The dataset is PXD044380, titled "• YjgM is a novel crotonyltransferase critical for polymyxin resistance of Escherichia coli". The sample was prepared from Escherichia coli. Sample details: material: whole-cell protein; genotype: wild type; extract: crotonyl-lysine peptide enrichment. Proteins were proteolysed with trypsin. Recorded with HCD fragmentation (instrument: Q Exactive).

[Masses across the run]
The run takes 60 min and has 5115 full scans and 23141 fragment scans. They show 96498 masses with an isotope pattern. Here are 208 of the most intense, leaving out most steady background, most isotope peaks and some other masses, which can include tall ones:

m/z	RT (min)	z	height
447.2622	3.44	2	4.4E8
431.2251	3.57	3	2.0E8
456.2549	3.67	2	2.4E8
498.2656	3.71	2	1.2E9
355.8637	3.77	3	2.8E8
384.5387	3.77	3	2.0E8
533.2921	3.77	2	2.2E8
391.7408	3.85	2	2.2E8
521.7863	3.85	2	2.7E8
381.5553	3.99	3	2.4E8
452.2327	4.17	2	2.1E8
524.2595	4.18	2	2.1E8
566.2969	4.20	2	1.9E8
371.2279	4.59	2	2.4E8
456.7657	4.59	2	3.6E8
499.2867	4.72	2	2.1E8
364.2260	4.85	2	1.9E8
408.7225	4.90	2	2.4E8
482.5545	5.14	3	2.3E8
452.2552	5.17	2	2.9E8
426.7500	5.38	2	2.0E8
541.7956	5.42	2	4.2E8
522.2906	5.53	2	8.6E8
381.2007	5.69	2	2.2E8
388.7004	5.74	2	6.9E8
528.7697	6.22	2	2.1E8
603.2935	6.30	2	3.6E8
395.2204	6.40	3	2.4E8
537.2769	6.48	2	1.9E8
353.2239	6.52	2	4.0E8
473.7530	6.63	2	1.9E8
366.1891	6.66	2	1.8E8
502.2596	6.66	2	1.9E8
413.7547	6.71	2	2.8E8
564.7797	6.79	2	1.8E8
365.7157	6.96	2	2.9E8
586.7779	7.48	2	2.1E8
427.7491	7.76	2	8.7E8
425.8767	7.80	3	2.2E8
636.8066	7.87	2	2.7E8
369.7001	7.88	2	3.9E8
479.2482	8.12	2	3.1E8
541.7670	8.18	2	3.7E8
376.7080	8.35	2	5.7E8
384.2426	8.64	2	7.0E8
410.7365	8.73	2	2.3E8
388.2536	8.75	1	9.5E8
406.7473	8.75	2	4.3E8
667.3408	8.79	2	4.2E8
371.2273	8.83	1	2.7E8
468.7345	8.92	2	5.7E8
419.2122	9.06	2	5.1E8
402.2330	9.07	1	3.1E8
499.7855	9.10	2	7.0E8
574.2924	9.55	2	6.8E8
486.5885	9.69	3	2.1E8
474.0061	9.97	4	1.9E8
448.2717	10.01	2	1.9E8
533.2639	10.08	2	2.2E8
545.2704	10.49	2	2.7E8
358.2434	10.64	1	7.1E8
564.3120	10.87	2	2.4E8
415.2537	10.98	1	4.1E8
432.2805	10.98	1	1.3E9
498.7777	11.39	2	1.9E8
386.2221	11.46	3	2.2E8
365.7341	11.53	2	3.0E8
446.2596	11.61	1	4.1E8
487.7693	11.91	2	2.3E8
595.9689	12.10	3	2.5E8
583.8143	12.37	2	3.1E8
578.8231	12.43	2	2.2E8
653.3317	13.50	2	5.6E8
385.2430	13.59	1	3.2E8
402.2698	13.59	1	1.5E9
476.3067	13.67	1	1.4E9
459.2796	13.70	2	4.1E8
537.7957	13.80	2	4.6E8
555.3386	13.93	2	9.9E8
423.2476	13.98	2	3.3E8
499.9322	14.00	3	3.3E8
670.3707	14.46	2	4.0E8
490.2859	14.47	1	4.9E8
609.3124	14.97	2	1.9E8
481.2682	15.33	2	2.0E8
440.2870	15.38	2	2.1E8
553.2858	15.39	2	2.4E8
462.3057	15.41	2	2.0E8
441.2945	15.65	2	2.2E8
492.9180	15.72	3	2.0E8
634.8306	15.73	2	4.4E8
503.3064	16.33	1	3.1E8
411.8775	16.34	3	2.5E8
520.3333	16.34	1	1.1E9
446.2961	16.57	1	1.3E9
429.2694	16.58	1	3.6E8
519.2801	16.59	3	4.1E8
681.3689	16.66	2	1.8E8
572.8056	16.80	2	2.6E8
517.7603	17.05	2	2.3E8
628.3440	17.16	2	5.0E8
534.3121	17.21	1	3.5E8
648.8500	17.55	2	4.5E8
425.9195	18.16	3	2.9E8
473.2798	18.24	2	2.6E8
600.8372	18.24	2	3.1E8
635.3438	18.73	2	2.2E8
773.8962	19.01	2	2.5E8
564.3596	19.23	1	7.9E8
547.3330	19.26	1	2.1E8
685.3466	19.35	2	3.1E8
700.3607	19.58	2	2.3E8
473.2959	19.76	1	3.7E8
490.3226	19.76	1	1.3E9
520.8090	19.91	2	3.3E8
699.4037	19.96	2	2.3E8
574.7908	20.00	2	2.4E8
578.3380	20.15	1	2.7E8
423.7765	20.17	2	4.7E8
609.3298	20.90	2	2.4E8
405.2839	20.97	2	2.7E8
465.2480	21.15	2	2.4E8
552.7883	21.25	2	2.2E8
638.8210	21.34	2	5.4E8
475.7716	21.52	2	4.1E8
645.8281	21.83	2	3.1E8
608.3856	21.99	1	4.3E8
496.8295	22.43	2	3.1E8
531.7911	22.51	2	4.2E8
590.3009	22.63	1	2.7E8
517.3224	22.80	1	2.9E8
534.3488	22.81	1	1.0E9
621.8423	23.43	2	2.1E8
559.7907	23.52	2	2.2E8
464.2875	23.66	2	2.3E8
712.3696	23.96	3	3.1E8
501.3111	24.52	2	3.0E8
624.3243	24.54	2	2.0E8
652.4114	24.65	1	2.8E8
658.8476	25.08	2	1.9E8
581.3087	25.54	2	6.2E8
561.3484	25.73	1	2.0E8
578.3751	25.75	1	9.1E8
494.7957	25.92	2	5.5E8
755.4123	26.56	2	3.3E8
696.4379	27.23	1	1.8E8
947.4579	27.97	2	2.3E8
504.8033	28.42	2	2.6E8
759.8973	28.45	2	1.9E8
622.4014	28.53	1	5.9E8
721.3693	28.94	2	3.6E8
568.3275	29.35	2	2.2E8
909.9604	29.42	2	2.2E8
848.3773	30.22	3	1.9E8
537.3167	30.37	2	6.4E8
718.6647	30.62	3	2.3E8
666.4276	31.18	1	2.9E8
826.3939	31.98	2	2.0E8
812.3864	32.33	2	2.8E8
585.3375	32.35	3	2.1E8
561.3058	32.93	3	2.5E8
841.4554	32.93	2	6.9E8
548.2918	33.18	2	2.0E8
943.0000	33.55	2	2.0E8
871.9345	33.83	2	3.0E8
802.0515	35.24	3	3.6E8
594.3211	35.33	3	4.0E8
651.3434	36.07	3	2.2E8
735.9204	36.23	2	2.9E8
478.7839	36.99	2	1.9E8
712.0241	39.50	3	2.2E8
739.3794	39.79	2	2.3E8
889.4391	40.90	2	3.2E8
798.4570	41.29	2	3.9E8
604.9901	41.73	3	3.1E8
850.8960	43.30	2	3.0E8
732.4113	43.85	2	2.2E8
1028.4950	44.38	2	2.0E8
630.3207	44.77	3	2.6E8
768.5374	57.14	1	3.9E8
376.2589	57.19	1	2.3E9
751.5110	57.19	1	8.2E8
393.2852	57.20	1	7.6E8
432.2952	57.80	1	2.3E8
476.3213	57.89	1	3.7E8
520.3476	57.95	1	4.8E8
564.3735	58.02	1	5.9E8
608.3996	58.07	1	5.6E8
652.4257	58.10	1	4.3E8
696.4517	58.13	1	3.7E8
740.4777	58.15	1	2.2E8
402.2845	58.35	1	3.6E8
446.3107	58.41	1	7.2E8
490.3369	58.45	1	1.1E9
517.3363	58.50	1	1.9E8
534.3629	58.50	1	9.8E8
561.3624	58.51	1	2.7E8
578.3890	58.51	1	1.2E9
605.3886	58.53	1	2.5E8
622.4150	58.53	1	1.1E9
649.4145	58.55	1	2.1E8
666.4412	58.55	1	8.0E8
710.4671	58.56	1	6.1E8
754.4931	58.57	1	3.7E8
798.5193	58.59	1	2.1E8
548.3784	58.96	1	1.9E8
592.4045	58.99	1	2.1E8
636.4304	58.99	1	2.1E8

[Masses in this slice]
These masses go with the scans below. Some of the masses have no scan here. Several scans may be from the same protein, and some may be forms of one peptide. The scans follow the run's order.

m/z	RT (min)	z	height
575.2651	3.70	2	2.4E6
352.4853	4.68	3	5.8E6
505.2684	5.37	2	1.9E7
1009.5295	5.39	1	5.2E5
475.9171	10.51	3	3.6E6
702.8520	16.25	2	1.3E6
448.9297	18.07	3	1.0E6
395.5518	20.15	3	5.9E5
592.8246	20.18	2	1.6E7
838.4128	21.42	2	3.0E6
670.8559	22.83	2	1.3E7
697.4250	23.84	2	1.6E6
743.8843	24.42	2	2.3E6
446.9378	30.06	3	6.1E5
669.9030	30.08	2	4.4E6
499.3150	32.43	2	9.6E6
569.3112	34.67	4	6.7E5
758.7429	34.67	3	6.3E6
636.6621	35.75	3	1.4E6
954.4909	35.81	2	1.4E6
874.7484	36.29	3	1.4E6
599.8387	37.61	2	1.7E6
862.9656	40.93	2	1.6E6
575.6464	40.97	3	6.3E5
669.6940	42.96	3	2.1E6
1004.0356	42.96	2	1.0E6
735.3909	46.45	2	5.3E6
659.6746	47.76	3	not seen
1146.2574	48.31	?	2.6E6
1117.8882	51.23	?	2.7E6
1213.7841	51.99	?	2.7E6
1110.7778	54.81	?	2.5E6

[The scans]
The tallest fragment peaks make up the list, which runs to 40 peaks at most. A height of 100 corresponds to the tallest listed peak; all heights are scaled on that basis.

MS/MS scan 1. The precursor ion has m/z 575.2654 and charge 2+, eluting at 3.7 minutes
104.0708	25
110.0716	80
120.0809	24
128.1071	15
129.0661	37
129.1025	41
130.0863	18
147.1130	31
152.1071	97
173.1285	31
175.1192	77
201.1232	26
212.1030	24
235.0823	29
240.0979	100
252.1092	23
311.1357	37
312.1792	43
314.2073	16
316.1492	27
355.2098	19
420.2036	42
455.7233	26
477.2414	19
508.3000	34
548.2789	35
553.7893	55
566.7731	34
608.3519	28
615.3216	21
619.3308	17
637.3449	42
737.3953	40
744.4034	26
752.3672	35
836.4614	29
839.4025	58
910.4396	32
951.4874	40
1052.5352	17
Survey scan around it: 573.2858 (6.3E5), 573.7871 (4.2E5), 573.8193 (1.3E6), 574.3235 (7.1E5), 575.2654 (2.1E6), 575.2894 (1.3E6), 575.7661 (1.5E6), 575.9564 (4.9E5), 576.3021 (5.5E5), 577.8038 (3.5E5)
Possible identities: {"(pyro)-QQASDEK(cr)HR": 0.99}
Protein: ATP-dependent RNA helicase HrpA (hrpA, P43329)
Annotated peaks:
- y(1), 175.1192
- y(2), 312.1792
- y(3), 508.3000
- y(4), 637.3449
- y(5), 752.3672
- y(6), 839.4025
- y(6)++, 420.2036
- y(7), 910.4396
- y(7)++, 455.7233
- b(2), 240.0979
- b(3), 311.1357
- y(4)-H2O, 619.3308
- a(2), 212.1030
- imm H, 110.0716

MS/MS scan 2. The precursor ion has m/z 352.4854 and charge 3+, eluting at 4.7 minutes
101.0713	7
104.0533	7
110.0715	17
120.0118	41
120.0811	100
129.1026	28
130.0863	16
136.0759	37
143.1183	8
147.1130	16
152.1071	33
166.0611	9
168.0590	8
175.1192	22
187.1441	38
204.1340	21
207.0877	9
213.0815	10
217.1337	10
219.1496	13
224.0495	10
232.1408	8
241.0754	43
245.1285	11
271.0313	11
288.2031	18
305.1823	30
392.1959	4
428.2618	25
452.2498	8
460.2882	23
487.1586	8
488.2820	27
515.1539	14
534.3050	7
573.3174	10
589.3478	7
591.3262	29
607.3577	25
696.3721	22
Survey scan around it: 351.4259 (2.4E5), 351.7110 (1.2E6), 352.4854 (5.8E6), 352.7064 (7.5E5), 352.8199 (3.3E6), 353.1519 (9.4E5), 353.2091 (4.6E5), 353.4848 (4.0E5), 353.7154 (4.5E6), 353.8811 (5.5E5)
Possible identities: none found

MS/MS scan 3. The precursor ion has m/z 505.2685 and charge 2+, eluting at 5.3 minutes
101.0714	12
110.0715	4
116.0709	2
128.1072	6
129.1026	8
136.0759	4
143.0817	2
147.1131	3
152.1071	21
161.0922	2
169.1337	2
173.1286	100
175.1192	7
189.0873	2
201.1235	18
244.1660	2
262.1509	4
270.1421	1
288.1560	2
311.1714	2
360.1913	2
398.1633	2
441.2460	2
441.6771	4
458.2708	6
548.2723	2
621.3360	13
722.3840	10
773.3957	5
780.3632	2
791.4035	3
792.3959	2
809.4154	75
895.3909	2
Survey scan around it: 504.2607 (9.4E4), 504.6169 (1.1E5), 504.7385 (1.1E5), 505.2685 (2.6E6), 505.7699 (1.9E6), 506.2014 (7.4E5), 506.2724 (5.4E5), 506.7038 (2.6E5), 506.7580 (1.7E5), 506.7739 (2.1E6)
Possible identities: {"TVSTYK(cr)SR": 0.99}
Protein: DNA-binding transcriptional activator EvgA (evgA, P0ACZ6)
Annotated peaks:
- y(1), 175.1192
- y(2), 262.1509
- y(3), 458.2708
- y(4), 621.3360
- y(4)++, 311.1714
- y(5), 722.3840
- y(6), 809.4154
- b(2), 201.1235
- b(3), 288.1560
- y(3)-NH3, 441.2460
- y(6)-H2O, 791.4035
- y(6)-NH3, 792.3959
- b(3)-H2O, 270.1421
- a(2), 173.1286
- int(ST-CO), 161.0922
- int(ST), 189.0873
- int(YK(cr)), 360.1913
- int(STYK(cr)), 548.2723
- imm Y, 136.0759

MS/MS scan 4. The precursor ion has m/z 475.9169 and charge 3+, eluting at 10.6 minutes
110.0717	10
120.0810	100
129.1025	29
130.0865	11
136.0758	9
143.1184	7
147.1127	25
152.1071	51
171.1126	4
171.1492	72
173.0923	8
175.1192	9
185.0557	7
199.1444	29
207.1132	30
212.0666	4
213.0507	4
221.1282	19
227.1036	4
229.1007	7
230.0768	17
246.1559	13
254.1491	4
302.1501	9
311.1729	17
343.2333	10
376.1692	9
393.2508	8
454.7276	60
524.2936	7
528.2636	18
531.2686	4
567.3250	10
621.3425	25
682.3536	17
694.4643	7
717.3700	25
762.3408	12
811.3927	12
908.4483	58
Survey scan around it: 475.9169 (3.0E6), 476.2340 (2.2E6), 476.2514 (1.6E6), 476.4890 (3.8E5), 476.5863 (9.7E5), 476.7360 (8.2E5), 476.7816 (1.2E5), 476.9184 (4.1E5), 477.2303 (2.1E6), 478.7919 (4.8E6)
Possible identities: {"VVATFPEDSHK(cr)K": 0.99}
Protein: Molybdate-binding protein ModA (modA, P37329)
Annotated peaks:
- y(1), 147.1127
- y(2), 343.2333
- y(4), 567.3250
- y(5), 682.3536
- y(6), 811.3927
- y(7), 908.4483
- y(7)++, 454.7276
- y(8)++, 528.2636
- b(2), 199.1444
- y(1)-H2O, 129.1025
- y(1)-NH3, 130.0865
- a(2), 171.1492
- int(VA-CO), 143.1184
- int(VA), 171.1126
- int(AT), 173.0923
- int(PE), 227.1036
- int(PEDSHK(cr)), 762.3408
- imm H, 110.0717
- imm F, 120.0810

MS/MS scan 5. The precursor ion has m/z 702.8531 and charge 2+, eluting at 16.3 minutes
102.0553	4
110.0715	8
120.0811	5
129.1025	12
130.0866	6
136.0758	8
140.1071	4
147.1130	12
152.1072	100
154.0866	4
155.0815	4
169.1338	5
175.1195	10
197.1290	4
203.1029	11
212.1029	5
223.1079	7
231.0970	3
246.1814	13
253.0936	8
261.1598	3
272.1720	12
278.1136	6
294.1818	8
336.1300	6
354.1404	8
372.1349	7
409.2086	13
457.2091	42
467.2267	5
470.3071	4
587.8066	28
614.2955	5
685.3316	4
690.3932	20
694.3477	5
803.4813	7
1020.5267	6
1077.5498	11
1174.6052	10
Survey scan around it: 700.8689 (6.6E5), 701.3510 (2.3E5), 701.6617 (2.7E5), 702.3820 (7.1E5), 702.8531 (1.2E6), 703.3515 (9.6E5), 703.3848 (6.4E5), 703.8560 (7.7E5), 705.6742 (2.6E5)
Possible identities: {"TEPGGC(cam)IGYK(cr)VR": 0.99}
Protein: ATP-dependent RNA helicase HrpA (hrpA, P43329)
Annotated peaks:
- y(1), 175.1195
- y(3), 470.3071
- y(5), 690.3932
- y(6), 803.4813
- y(8), 1020.5267
- y(9), 1077.5498
- y(10), 1174.6052
- y(10)++, 587.8066
- b(2), 231.0970
- a(2), 203.1029
- int(PGG), 212.1029
- int(PGGC(cam)), 372.1349
- imm E, 102.0553
- imm Y, 136.0758

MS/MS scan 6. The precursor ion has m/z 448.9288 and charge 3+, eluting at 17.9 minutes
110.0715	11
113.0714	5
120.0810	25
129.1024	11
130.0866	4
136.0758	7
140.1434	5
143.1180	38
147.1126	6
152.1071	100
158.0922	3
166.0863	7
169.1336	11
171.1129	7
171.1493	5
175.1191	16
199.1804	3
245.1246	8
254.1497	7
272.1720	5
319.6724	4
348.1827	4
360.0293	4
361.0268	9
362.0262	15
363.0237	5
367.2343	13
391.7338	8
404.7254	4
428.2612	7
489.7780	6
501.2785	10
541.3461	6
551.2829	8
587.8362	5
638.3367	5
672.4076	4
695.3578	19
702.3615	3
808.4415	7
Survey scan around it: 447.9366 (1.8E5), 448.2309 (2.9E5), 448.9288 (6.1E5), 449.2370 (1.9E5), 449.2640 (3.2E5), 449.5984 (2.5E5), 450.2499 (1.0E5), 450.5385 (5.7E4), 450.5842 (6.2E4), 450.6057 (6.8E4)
Possible identities: {"GIK(cr)GLIGHTQPR": 0.99}
Protein: ATP-dependent RNA helicase HrpA (hrpA, P43329)
Annotated peaks:
- y(1), 175.1191
- y(2), 272.1720
- y(4), 501.2785
- y(5), 638.3367
- y(5)++, 319.6724
- y(6), 695.3578
- y(6)++, 348.1827
- y(7), 808.4415
- y(7)++, 404.7254
- y(9)++, 489.7780
- y(10)++, 587.8362
- b(2), 171.1129
- b(3), 367.2343
- y(1)-NH3, 158.0922
- a(2), 143.1180
- imm H, 110.0715

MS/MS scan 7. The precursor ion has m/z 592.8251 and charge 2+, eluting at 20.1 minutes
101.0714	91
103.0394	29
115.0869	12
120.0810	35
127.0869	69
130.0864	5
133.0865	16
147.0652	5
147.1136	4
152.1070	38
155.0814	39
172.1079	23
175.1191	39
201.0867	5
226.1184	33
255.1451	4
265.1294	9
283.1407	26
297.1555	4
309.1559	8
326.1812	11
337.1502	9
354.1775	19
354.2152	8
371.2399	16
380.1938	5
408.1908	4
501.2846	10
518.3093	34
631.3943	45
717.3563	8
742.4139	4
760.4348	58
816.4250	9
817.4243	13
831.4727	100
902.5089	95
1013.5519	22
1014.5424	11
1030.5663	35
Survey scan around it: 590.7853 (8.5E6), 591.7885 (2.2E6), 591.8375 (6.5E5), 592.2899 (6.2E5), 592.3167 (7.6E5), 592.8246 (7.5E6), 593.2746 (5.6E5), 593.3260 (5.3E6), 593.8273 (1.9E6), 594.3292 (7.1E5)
Possible identities: {"GPQAAEIFK(cr)R": 0.99}
Protein: Molybdate-binding protein ModA (modA, P37329)
Annotated peaks:
- y(1), 175.1191
- y(2), 371.2399
- y(3), 518.3093
- y(4), 631.3943
- y(5), 760.4348
- y(6), 831.4727
- y(7), 902.5089
- y(8), 1030.5663
- b(2), 155.0814
- b(3), 283.1407
- b(4), 354.1775
- y(2)-NH3, 354.2152
- y(3)-NH3, 501.2846
- b(3)-H2O, 265.1294
- b(4)-NH3, 337.1502
- b(5)-NH3, 408.1908
- a(2), 127.0869
- a(3), 255.1451
- a(4), 326.1812
- int(AE), 201.0867
- int(PQ), 226.1184
- int(PQA), 297.1555
- imm Q, 101.0714
- imm F, 120.0810

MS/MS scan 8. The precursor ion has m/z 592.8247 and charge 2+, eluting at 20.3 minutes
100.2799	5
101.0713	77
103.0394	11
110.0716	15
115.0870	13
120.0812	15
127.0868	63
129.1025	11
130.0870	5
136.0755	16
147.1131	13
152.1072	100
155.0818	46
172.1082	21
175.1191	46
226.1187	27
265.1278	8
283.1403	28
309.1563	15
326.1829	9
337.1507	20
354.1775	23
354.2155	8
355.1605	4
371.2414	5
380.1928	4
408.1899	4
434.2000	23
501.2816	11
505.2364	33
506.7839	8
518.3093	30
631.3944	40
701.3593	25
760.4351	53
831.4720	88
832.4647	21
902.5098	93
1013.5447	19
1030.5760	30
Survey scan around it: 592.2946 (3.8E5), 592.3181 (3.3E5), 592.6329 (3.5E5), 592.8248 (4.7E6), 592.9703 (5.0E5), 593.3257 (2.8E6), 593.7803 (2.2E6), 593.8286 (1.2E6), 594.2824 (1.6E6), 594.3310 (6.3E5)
Same precursor as scan 7 and at about the same time. The peaks in common include that scan's y(1), y(2), y(3), y(4), y(5), y(6), y(7) and y(8).
Possible identities: {"GPQAAEIFK(cr)R": 0.99}
Protein: Molybdate-binding protein ModA (modA, P37329)
Annotated peaks:
- y(1), 175.1191
- y(2), 371.2414
- y(3), 518.3093
- y(4), 631.3944
- y(5), 760.4351
- y(6), 831.4720
- y(7), 902.5098
- y(8), 1030.5760
- b(2), 155.0818
- b(3), 283.1403
- b(4), 354.1775
- y(2)-NH3, 354.2155
- y(3)-NH3, 501.2816
- y(8)-NH3, 1013.5447
- y(8)-H2O++, 506.7839
- b(3)-H2O, 265.1278
- b(4)-NH3, 337.1507
- b(5)-NH3, 408.1899
- a(2), 127.0868
- a(4), 326.1829
- int(PQ), 226.1187
- imm Q, 101.0713
- imm F, 120.0812

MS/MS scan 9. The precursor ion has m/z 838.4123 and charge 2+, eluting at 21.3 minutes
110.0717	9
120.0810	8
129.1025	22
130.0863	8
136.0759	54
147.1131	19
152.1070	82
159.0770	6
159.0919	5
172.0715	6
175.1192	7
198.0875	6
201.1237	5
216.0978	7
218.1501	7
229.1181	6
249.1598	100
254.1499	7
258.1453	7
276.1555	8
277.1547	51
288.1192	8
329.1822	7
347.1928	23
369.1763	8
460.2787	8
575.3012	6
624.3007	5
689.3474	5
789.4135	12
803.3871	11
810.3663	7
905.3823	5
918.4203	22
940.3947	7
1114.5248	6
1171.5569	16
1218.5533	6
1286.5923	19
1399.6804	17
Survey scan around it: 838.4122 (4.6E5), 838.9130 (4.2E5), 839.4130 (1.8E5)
Possible identities: {"YILDGK(cr)DNNDIAEK": 0.99}
Protein: DNA-binding transcriptional activator EvgA (evgA, P0ACZ6)
Annotated peaks:
- y(1), 147.1131
- y(2), 276.1555
- y(3), 347.1928
- y(4), 460.2787
- y(5), 575.3012
- y(6), 689.3474
- y(7), 803.3871
- y(8), 918.4203
- y(9), 1114.5248
- y(10), 1171.5569
- y(11), 1286.5923
- y(12), 1399.6804
- b(2), 277.1547
- y(1)-H2O, 129.1025
- y(1)-NH3, 130.0863
- y(2)-H2O, 258.1453
- y(3)-H2O, 329.1822
- a(2), 249.1598
- int(LD-CO), 201.1237
- int(LD), 229.1181
- int(GK(cr)), 254.1499
- int(DGK(cr)), 369.1763
- imm Y, 136.0759

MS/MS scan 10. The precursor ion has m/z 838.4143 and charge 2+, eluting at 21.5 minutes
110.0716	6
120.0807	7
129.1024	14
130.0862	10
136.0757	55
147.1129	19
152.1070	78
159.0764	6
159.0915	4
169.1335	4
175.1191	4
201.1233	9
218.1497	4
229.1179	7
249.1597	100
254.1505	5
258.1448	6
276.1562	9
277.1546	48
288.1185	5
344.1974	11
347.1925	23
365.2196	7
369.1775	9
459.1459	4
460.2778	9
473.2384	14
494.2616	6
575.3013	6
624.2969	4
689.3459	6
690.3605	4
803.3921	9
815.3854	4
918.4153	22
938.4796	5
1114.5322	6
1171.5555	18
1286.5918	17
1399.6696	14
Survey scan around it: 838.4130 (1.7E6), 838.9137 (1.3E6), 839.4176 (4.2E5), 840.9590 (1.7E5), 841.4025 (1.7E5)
Same precursor as scan 9 and at about the same time. The peaks in common include that scan's y(5), y(6), y(7), y(8), y(9), y(10), y(11) and y(12).
Possible identities: {"YILDGK(cr)DNNDIAEK": 0.99}
Protein: DNA-binding transcriptional activator EvgA (evgA, P0ACZ6)
Annotated peaks:
- y(1), 147.1129
- y(2), 276.1562
- y(3), 347.1925
- y(4), 460.2778
- y(5), 575.3013
- y(6), 689.3459
- y(7), 803.3921
- y(8), 918.4153
- y(9), 1114.5322
- y(10), 1171.5555
- y(11), 1286.5918
- y(12), 1399.6696
- b(2), 277.1546
- y(1)-H2O, 129.1024
- y(1)-NH3, 130.0862
- y(2)-H2O, 258.1448
- a(2), 249.1597
- int(LD-CO), 201.1233
- int(LD), 229.1179
- int(GK(cr)), 254.1505
- int(DGK(cr)), 369.1775
- int(DNND), 459.1459
- imm Y, 136.0757

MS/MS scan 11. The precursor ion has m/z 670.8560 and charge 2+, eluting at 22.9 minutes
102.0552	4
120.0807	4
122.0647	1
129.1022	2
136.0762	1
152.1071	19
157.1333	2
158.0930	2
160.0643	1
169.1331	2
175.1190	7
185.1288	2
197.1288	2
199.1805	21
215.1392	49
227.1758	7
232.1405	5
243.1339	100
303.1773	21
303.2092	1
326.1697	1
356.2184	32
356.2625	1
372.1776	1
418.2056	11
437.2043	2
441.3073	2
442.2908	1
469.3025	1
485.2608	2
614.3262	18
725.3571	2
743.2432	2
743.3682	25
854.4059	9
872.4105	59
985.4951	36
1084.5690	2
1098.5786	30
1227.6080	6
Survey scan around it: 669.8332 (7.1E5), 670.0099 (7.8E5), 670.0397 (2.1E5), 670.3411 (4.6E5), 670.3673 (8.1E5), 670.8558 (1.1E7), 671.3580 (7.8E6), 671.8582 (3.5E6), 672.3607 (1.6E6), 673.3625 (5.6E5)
Possible identities: {"IELIEEK(cr)DAGR": 0.99}
Protein: Lactoylglutathione lyase (gloA, P0AC82)
Annotated peaks:
- y(1), 175.1190
- y(2), 232.1405
- y(3), 303.1773
- y(4), 418.2056
- y(5), 614.3262
- y(6), 743.3682
- y(7), 872.4105
- y(8), 985.4951
- y(9), 1098.5786
- b(2), 243.1339
- b(3), 356.2184
- b(4), 469.3025
- y(1)-NH3, 158.0930
- y(6)-H2O, 725.3571
- y(7)-H2O, 854.4059
- a(2), 215.1392
- a(4), 441.3073
- int(LI-CO), 199.1805
- int(LI), 227.1758
- int(EK(cr)), 326.1697
- int(IEE), 372.1776
- int(ELIE), 485.2608
- imm E, 102.0552

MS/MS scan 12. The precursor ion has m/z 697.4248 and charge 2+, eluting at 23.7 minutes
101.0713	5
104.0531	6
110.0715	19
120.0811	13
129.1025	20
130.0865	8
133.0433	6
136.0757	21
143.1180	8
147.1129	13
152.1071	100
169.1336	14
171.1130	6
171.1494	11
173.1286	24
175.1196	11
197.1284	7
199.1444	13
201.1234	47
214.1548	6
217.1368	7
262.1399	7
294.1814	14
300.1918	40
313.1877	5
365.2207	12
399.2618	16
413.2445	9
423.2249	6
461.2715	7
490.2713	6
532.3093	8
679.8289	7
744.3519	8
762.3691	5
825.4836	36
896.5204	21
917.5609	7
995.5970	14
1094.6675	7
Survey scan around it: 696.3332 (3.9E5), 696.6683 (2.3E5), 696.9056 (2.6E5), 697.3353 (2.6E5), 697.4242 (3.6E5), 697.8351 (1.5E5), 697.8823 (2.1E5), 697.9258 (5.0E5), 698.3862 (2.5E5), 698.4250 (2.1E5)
Possible identities: {"SLVVVAPK(cr)ASVQK": 0.90}
Protein: Molybdate-binding protein ModA (modA, P37329)
Annotated peaks:
- y(1), 147.1129
- y(4), 461.2715
- y(5), 532.3093
- y(7), 825.4836
- y(7)++, 413.2445
- y(8), 896.5204
- y(9), 995.5970
- y(10), 1094.6675
- b(2), 201.1234
- b(3), 300.1918
- b(4), 399.2618
- y(1)-H2O, 129.1025
- y(1)-NH3, 130.0865
- a(2), 173.1286
- int(VA-CO), 143.1180
- int(VA), 171.1130
- int(VV-CO), 171.1494
- int(VV), 199.1444
- int(PK(cr)), 294.1814
- int(APK(cr)), 365.2207
- imm Q, 101.0713

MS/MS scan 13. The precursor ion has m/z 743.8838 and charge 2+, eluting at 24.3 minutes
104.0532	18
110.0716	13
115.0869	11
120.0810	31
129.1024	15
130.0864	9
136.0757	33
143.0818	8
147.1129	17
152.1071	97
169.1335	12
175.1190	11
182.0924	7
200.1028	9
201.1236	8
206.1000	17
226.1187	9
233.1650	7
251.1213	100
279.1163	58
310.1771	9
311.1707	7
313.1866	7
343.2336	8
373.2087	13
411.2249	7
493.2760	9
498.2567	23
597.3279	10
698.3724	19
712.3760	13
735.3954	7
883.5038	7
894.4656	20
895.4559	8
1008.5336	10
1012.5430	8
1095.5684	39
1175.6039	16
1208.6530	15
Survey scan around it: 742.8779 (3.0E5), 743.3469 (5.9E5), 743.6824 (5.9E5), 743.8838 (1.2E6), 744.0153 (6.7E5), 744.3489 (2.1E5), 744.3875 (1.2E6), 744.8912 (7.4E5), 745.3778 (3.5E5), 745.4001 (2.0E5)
Possible identities: {"MFISNK(cr)TVSTYK": 0.99}
Protein: DNA-binding transcriptional activator EvgA (evgA, P0ACZ6)
Annotated peaks:
- y(1), 147.1129
- y(2), 310.1771
- y(3), 411.2249
- y(4), 498.2567
- y(5), 597.3279
- y(6), 698.3724
- y(8), 1008.5336
- y(9), 1095.5684
- y(10), 1208.6530
- b(2), 279.1163
- y(1)-H2O, 129.1024
- y(1)-NH3, 130.0864
- a(2), 251.1213
- int(IS), 201.1236
- int(NK(cr)), 311.1707
- imm M, 104.0532
- imm F, 120.0810
- imm Y, 136.0757

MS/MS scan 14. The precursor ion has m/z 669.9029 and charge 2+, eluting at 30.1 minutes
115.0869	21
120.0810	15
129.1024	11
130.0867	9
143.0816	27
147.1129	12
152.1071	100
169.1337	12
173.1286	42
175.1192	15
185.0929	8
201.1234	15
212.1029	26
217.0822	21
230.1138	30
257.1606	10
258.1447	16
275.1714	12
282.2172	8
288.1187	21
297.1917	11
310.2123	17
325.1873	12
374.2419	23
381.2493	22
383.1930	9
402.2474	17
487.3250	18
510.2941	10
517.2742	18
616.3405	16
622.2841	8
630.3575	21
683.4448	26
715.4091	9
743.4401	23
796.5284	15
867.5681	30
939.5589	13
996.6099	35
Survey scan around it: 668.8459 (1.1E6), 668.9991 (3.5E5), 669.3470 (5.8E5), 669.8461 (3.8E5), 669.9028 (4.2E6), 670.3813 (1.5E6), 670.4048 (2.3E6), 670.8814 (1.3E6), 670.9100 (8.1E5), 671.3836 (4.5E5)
Possible identities: {"AASIEALK(cr)IVQK": 0.99}
Protein: NADH-quinone oxidoreductase subunit E (nuoE, P0AFD1)
Annotated peaks:
- y(1), 147.1129
- y(2), 275.1714
- y(3), 374.2419
- y(4), 487.3250
- y(5), 683.4448
- y(6), 796.5284
- y(7), 867.5681
- y(8), 996.6099
- b(2), 143.0816
- b(3), 230.1138
- y(1)-H2O, 129.1024
- y(1)-NH3, 130.0867
- y(2)-H2O, 257.1606
- y(2)-NH3, 258.1447
- b(3)-H2O, 212.1029
- b(4)-H2O, 325.1873
- a(2), 115.0869
- int(ALK(cr)), 381.2493
- int(EALK(cr)), 510.2941

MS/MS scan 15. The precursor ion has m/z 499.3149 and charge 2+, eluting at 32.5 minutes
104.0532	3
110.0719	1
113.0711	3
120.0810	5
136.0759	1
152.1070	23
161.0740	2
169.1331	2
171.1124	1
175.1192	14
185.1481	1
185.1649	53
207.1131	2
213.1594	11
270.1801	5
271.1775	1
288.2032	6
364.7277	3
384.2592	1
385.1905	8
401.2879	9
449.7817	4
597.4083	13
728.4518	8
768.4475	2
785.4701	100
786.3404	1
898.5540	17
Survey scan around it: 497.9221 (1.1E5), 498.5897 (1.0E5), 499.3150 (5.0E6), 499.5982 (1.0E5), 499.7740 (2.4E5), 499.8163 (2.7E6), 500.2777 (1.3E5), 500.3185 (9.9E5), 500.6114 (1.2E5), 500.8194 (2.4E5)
Possible identities: {"VLGMK(cr)LLR": 0.99}
Protein: Lactoylglutathione lyase (gloA, P0AC82)
Annotated peaks:
- y(1), 175.1192
- y(2), 288.2032
- y(3), 401.2879
- y(4), 597.4083
- y(5), 728.4518
- y(5)++, 364.7277
- y(6), 785.4701
- y(7), 898.5540
- y(7)++, 449.7817
- b(2), 213.1594
- b(3), 270.1801
- y(2)-NH3, 271.1775
- y(3)-NH3, 384.2592
- y(6)-NH3, 768.4475
- a(2), 185.1649
- int(LG), 171.1124
- int(GMK(cr)), 385.1905
- imm M, 104.0532

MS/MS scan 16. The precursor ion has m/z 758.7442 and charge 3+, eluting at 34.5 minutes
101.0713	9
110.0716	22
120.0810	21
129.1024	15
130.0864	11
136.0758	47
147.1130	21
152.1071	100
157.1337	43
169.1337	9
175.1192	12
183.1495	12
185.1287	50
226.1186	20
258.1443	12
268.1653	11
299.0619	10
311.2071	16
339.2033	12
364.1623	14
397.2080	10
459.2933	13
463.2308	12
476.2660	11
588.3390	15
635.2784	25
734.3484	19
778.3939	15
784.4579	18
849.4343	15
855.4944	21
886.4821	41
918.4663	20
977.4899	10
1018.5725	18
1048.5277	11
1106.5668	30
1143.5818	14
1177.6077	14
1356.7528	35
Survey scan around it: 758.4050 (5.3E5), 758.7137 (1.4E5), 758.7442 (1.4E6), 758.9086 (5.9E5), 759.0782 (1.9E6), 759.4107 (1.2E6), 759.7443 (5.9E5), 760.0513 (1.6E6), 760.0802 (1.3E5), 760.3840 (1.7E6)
Possible identities: {"LAVGDPEHVPAGIYAK(cr)EALQK": 0.90}
Protein: Molybdate-binding protein ModA (modA, P37329)
Annotated peaks:
- y(1), 147.1130
- y(4), 459.2933
- y(5), 588.3390
- y(6), 784.4579
- y(7), 855.4944
- y(12), 1356.7528
- b(2), 185.1287
- b(9), 918.4663
- b(12), 1143.5818
- y(1)-H2O, 129.1024
- y(1)-NH3, 130.0864
- y(2)-NH3, 258.1443
- a(2), 157.1337
- int(PAG), 226.1186
- int(AK(cr)), 268.1653
- int(PAGI), 339.2033
- int(PEH), 364.1623
- int(AK(cr)E), 397.2080
- int(PEHV), 463.2308
- imm Q, 101.0713
- imm H, 110.0716
- imm Y, 136.0758

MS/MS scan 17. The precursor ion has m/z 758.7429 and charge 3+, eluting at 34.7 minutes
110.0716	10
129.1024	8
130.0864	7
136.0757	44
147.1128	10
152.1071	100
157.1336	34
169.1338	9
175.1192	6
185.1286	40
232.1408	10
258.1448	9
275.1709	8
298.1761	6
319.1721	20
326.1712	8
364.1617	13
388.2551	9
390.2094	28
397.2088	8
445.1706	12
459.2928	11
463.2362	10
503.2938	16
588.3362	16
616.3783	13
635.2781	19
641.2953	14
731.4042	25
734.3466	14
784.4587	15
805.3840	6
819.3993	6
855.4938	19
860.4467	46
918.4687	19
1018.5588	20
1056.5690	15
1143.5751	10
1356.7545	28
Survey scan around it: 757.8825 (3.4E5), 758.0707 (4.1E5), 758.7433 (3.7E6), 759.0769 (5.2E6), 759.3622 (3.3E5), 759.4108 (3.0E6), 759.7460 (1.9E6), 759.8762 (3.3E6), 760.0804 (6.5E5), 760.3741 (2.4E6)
Same precursor as scan 16 and at about the same time. Shared peaks include that scan's b(9), b(12), y(1), y(4), y(5), y(6), y(7) and y(12).
Possible identities: {"LAVGDPEHVPAGIYAK(cr)EALQK": 0.99}
Protein: Molybdate-binding protein ModA (modA, P37329)
Annotated peaks:
- y(1), 147.1128
- y(2), 275.1709
- y(3), 388.2551
- y(4), 459.2928
- y(5), 588.3362
- y(6), 784.4587
- y(7), 855.4938
- y(8), 1018.5588
- y(12), 1356.7545
- b(2), 185.1286
- b(8), 819.3993
- b(9), 918.4687
- b(12), 1143.5751
- y(1)-H2O, 129.1024
- y(1)-NH3, 130.0864
- y(2)-NH3, 258.1448
- a(2), 157.1336
- int(K(cr)E-CO), 298.1761
- int(K(cr)E), 326.1712
- int(PEH), 364.1617
- int(AK(cr)E), 397.2088
- imm H, 110.0716
- imm Y, 136.0757

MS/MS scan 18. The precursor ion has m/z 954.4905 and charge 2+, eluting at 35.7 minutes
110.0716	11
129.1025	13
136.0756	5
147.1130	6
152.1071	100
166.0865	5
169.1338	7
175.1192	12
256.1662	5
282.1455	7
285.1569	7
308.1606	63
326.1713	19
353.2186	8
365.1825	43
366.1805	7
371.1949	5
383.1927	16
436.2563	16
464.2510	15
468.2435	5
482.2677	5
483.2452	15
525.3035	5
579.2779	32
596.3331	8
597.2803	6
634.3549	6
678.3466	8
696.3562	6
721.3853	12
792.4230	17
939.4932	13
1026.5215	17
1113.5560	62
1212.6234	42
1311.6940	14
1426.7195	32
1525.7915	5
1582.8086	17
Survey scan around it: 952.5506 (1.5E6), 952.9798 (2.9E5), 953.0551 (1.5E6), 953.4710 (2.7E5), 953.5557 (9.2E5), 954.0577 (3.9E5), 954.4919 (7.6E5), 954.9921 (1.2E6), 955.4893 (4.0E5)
Possible identities: {"EK(cr)GVDVVSSFASSSTLAR": 0.99}
Protein: Molybdate-binding protein ModA (modA, P37329)
Annotated peaks:
- y(1), 175.1192
- y(6), 634.3549
- y(7), 721.3853
- y(8), 792.4230
- y(9), 939.4932
- y(10), 1026.5215
- y(11), 1113.5560
- y(12), 1212.6234
- y(13), 1311.6940
- y(14), 1426.7195
- y(15), 1525.7915
- y(16), 1582.8086
- b(2), 326.1713
- b(3), 383.1927
- b(6), 696.3562
- b(2)-H2O, 308.1606
- b(3)-H2O, 365.1825
- b(4)-H2O, 464.2510
- b(5)-H2O, 579.2779
- b(6)-H2O, 678.3466
- int(K(cr)GV), 353.2186
- int(GVDV), 371.1949
- int(K(cr)GVD), 468.2435

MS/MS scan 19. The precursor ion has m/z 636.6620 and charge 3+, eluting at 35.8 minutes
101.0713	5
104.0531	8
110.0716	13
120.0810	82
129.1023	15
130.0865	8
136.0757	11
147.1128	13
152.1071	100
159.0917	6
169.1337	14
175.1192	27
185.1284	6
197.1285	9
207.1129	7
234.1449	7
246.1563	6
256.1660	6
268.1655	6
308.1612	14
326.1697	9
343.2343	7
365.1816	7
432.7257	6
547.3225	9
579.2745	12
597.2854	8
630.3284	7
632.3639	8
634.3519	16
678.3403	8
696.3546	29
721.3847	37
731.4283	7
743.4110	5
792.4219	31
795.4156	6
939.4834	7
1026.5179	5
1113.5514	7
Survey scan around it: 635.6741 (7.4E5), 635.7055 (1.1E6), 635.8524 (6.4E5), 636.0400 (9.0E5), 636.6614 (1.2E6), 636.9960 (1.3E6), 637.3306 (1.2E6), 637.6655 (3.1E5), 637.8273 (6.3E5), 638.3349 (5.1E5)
The same neutral mass as scan 18, at another charge and at about the same time. Recurring here: scan 18's b(6), y(1), y(6), y(7), y(8), y(9), y(10) and y(11).
Possible identities: {"EK(cr)GVDVVSSFASSSTLAR": 0.99}
Protein: Molybdate-binding protein ModA (modA, P37329)
Annotated peaks:
- y(1), 175.1192
- y(2), 246.1563
- y(5), 547.3225
- y(6), 634.3519
- y(7), 721.3847
- y(8), 792.4219
- y(9), 939.4834
- y(10), 1026.5179
- y(11), 1113.5514
- b(2), 326.1697
- b(5), 597.2854
- b(6), 696.3546
- b(7), 795.4156
- b(2)-H2O, 308.1612
- b(3)-H2O, 365.1816
- b(5)-H2O, 579.2745
- b(6)-H2O, 678.3403
- b(8)-H2O++, 432.7257
- int(LA), 185.1284
- imm F, 120.0810

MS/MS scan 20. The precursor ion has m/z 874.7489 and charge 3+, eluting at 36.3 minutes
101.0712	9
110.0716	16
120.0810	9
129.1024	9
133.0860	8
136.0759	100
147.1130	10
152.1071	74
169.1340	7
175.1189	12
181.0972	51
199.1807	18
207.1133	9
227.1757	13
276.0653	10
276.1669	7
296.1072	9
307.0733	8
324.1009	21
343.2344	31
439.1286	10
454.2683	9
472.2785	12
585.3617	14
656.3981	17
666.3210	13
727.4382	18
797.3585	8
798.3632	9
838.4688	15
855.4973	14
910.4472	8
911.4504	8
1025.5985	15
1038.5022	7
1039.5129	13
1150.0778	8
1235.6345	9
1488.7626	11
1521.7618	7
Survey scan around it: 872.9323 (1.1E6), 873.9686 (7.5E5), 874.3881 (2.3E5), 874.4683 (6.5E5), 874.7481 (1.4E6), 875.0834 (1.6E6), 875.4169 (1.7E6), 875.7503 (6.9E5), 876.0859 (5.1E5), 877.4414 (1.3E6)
Possible identities: {"YC(cam)DSVVC(cam)HIN(deam)GYQGIQAALEK(cr)K": 0.40}
Protein: NADH-quinone oxidoreductase subunit E (nuoE, P0AFD1), if the peptide is right
Annotated peaks:
- y(1), 147.1130
- y(2), 343.2344
- y(3), 472.2785
- y(4), 585.3617
- y(5), 656.3981
- y(6), 727.4382
- y(7), 855.4973
- y(9), 1025.5985
- y(13), 1488.7626
- y(20)++, 1150.0778
- b(2), 324.1009
- b(3), 439.1286
- y(1)-H2O, 129.1024
- y(3)-H2O, 454.2683
- y(7)-NH3, 838.4688
- a(2), 296.1072
- int(C(cam)D), 276.0653
- imm Q, 101.0712
- imm H, 110.0716
- imm Y, 136.0759

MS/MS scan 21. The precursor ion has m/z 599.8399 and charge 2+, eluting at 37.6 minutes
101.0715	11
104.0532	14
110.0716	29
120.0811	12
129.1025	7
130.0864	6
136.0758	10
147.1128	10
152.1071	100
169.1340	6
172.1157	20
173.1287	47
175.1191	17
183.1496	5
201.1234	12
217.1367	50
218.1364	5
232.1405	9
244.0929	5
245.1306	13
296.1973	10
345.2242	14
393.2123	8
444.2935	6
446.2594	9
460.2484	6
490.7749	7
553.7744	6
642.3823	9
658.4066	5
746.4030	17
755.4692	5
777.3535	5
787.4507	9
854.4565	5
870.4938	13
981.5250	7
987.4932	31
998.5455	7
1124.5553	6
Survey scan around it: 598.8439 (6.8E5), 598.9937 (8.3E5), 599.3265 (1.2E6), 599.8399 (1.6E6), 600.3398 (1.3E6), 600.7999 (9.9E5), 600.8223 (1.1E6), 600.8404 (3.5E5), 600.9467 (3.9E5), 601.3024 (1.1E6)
Possible identities: {"SLQDLK(cr)DALK": 0.99}
Protein: ATP-dependent RNA helicase HrpA (hrpA, P43329)
Annotated peaks:
- y(1), 147.1128
- y(4), 446.2594
- y(5), 642.3823
- y(6), 755.4692
- y(7), 870.4938
- y(8), 998.5455
- b(2), 201.1234
- y(1)-H2O, 129.1025
- y(1)-NH3, 130.0864
- y(8)-NH3, 981.5250
- y(8)-H2O++, 490.7749
- a(2), 173.1287
- imm Q, 101.0715

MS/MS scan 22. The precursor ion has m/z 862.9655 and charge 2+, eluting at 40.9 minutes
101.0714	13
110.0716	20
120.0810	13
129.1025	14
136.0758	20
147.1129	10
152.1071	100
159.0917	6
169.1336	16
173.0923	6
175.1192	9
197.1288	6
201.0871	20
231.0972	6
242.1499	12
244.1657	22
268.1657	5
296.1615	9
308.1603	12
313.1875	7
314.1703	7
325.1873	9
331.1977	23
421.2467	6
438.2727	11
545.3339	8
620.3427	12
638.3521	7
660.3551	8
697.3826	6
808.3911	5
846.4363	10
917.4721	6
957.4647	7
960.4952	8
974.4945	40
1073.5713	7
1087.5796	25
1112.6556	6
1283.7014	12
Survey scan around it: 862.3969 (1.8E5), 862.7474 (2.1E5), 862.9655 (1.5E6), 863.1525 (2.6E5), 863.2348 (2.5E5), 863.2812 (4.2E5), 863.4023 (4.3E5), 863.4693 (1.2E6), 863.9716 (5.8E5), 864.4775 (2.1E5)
Possible identities: {"EALQK(cr)LGAWDTLSPK": 0.99}
Protein: Molybdate-binding protein ModA (modA, P37329)
Annotated peaks:
- y(1), 147.1129
- y(2), 244.1657
- y(3), 331.1977
- y(5), 545.3339
- y(6), 660.3551
- y(7), 846.4363
- y(8), 917.4721
- y(9), 974.4945
- y(10), 1087.5796
- y(11), 1283.7014
- b(2), 201.0871
- b(3), 314.1703
- b(5), 638.3521
- y(1)-H2O, 129.1025
- y(3)-H2O, 313.1875
- y(9)-NH3, 957.4647
- y(12)-H2O++, 697.3826
- b(3)-H2O, 296.1615
- b(5)-H2O, 620.3427
- a(2), 173.0923
- int(LQ), 242.1499
- int(QK(cr)), 325.1873
- int(LQK(cr)), 438.2727
- imm Q, 101.0714
- imm W, 159.0917

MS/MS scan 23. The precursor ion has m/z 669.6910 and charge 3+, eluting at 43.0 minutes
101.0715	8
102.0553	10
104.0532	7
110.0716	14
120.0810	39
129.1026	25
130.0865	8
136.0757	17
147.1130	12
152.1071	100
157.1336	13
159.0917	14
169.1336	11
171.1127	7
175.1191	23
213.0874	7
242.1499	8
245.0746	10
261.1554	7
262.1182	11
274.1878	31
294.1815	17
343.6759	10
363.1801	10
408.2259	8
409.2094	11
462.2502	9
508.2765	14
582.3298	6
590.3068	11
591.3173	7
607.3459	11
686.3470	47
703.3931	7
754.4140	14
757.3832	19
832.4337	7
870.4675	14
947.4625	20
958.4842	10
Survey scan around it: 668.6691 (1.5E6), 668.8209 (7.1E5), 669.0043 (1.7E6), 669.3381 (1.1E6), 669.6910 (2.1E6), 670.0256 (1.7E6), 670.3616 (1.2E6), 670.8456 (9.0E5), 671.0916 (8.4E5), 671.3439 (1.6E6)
Possible identities: {"LGAWDTLSPK(cr)LAPAEDVR": 0.90}
Protein: Molybdate-binding protein ModA (modA, P37329)
Annotated peaks:
- y(1), 175.1191
- y(2), 274.1878
- y(6), 686.3470
- y(6)++, 343.6759
- y(8), 870.4675
- y(10)++, 582.3298
- b(2), 171.1127
- b(3), 242.1499
- b(7), 757.3832
- imm E, 102.0553
- imm W, 159.0917

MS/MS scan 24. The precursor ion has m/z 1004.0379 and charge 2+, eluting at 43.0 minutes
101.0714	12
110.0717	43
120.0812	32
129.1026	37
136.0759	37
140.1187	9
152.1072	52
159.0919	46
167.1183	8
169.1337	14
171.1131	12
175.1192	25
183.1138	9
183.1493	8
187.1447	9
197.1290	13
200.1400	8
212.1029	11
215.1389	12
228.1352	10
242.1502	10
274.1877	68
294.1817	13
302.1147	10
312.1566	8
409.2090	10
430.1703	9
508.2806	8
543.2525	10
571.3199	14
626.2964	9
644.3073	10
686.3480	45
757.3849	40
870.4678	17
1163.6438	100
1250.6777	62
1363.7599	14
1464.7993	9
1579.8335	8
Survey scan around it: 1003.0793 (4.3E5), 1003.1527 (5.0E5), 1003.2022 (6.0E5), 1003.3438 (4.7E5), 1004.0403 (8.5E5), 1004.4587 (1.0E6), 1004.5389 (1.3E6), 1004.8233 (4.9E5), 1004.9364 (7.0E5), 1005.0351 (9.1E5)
The same neutral mass as scan 23, in a different charge state and at about the same time. The peaks in common include that scan's b(2), b(3), b(7), y(1), y(2), y(6) and y(8).
Possible identities: {"LGAWDTLSPK(cr)LAPAEDVR": 0.90}
Protein: Molybdate-binding protein ModA (modA, P37329)
Annotated peaks:
- y(1), 175.1192
- y(2), 274.1877
- y(6), 686.3480
- y(8), 870.4678
- y(10), 1163.6438
- y(12), 1363.7599
- y(13), 1464.7993
- y(14), 1579.8335
- b(2), 171.1131
- b(3), 242.1502
- b(5), 543.2525
- b(6), 644.3073
- b(7), 757.3849
- b(11), 1250.6777
- b(6)-H2O, 626.2964
- int(TL-CO), 187.1447
- int(TL-H2O), 197.1290
- int(TL), 215.1389
- int(PK(cr)), 294.1817
- int(WD), 302.1147
- int(GAWD), 430.1703
- imm W, 159.0919

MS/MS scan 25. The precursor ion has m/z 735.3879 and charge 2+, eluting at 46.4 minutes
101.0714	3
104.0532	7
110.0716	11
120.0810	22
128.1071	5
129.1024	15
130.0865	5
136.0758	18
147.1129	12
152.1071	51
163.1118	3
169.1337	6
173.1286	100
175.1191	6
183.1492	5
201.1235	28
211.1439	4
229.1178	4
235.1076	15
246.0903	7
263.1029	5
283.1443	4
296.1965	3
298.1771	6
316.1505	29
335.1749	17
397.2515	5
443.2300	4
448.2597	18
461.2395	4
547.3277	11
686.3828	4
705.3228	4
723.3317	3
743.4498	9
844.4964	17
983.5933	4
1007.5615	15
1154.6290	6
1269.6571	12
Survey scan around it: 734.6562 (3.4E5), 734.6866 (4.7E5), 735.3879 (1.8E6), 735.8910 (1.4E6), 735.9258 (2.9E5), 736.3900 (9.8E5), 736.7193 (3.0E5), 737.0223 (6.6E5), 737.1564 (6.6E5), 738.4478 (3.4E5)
Possible identities: {"SIDFYTK(cr)VLGMK": 0.99}
Protein: Lactoylglutathione lyase (gloA, P0AC82)
Annotated peaks:
- y(1), 147.1129
- y(3), 335.1749
- y(4), 448.2597
- y(5), 547.3277
- y(6), 743.4498
- y(7), 844.4964
- y(8), 1007.5615
- y(9), 1154.6290
- y(10), 1269.6571
- b(2), 201.1235
- b(3), 316.1505
- y(1)-H2O, 129.1024
- y(1)-NH3, 130.0865
- a(2), 173.1286
- int(ID), 229.1178
- int(DF-CO), 235.1076
- int(DF), 263.1029
- int(K(cr)V), 296.1965
- int(TK(cr)), 298.1771
- int(YTK(cr)-H2O), 443.2300
- int(YTK(cr)), 461.2395
- imm M, 104.0532
- imm F, 120.0810
- imm Y, 136.0758

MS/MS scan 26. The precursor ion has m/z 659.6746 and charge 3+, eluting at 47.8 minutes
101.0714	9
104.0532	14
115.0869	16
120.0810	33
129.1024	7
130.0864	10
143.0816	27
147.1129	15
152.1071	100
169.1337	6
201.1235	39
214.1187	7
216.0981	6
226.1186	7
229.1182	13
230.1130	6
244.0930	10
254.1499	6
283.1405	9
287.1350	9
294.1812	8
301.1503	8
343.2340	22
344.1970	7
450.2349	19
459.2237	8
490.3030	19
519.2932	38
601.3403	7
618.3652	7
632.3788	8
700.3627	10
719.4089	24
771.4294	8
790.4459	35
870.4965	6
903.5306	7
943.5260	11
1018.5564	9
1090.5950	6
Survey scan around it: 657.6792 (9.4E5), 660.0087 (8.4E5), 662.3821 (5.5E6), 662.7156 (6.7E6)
Possible identities: {"AAASLTNAMQDIATQFK(cr)K": 0.90}
Protein: Molybdate-binding protein ModA (modA, P37329)
Annotated peaks:
- y(1), 147.1129
- y(2), 343.2340
- y(3), 490.3030
- y(4), 618.3652
- y(5), 719.4089
- y(6), 790.4459
- y(7), 903.5306
- y(8), 1018.5564
- b(2), 143.0816
- b(3), 214.1187
- b(4), 301.1503
- b(8), 700.3627
- y(1)-H2O, 129.1024
- y(1)-NH3, 130.0864
- y(4)-NH3, 601.3403
- b(4)-H2O, 283.1405
- a(2), 115.0869
- int(SL), 201.1235
- int(TN), 216.0981
- int(DI), 229.1182
- int(TQ), 230.1130
- int(QD), 244.0930
- int(TNA), 287.1350
- int(FK(cr)), 344.1970
- imm Q, 101.0714
- imm M, 104.0532
- imm F, 120.0810

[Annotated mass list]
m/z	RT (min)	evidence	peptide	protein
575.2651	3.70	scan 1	(pyro)-QQASDEK(cr)HR	hrpA
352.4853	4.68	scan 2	unlabelled	-
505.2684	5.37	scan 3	TVSTYK(cr)SR	evgA
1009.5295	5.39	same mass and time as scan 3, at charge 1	TVSTYK(cr)SR	evgA
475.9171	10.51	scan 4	VVATFPEDSHK(cr)K	modA
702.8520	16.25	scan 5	TEPGGC(cam)IGYK(cr)VR	hrpA
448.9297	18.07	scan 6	GIK(cr)GLIGHTQPR	hrpA
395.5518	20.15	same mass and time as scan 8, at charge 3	GPQAAEIFK(cr)R	modA
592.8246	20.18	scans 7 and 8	GPQAAEIFK(cr)R	modA
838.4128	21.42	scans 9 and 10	YILDGK(cr)DNNDIAEK	evgA
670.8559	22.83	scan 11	IELIEEK(cr)DAGR	gloA
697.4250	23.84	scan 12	SLVVVAPK(cr)ASVQK	modA
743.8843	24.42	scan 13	MFISNK(cr)TVSTYK	evgA
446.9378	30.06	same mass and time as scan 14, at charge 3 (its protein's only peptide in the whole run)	AASIEALK(cr)IVQK	nuoE (rests on one peptide)
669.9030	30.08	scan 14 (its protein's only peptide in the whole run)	AASIEALK(cr)IVQK	nuoE (rests on one peptide)
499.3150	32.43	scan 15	VLGMK(cr)LLR	gloA
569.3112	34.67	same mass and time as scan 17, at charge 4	LAVGDPEHVPAGIYAK(cr)EALQK	modA
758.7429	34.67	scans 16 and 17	LAVGDPEHVPAGIYAK(cr)EALQK	modA
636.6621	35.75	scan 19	EK(cr)GVDVVSSFASSSTLAR	modA
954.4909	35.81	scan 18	EK(cr)GVDVVSSFASSSTLAR	modA
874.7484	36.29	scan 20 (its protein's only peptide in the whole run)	YC(cam)DSVVC(cam)HIN(deam)GYQGIQAALEK(cr)K (only a guess)	nuoE, if the peptide is right (rests on one peptide)
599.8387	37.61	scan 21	SLQDLK(cr)DALK	hrpA
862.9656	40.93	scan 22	EALQK(cr)LGAWDTLSPK	modA
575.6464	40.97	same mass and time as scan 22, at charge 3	EALQK(cr)LGAWDTLSPK	modA
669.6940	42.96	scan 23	LGAWDTLSPK(cr)LAPAEDVR	modA
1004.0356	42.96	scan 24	LGAWDTLSPK(cr)LAPAEDVR	modA
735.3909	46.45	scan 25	SIDFYTK(cr)VLGMK	gloA
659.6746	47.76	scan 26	AAASLTNAMQDIATQFK(cr)K	modA
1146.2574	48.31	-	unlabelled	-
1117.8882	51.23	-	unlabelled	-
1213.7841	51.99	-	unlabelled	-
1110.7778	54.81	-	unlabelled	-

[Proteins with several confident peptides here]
- Scans 1, 5, 6 and 21: 4 peptides of ATP-dependent RNA helicase HrpA (hrpA, P43329). These scans cover residues 120-131, 148-159, 538-546 and 988-997 of its 1300 residues.
- Scans 3, 9, 10 and 13: 3 peptides of DNA-binding transcriptional activator EvgA (evgA, P0ACZ6). These scans cover residues 154-181 of its 204 residues.
- Scans 4, 7, 8, 12, 16, 17, 18, 19, 22, 23, 24 and 26: 8 peptides of Molybdate-binding protein ModA (modA, P37329). These scans cover residues 33-68, 108-120, 139-177, 206-217 and 242-251 of its 257 residues.
- Scans 11, 15 and 25: 3 peptides of Lactoylglutathione lyase (gloA, P0AC82). These scans cover residues 16-30 and 121-131 of its 135 residues.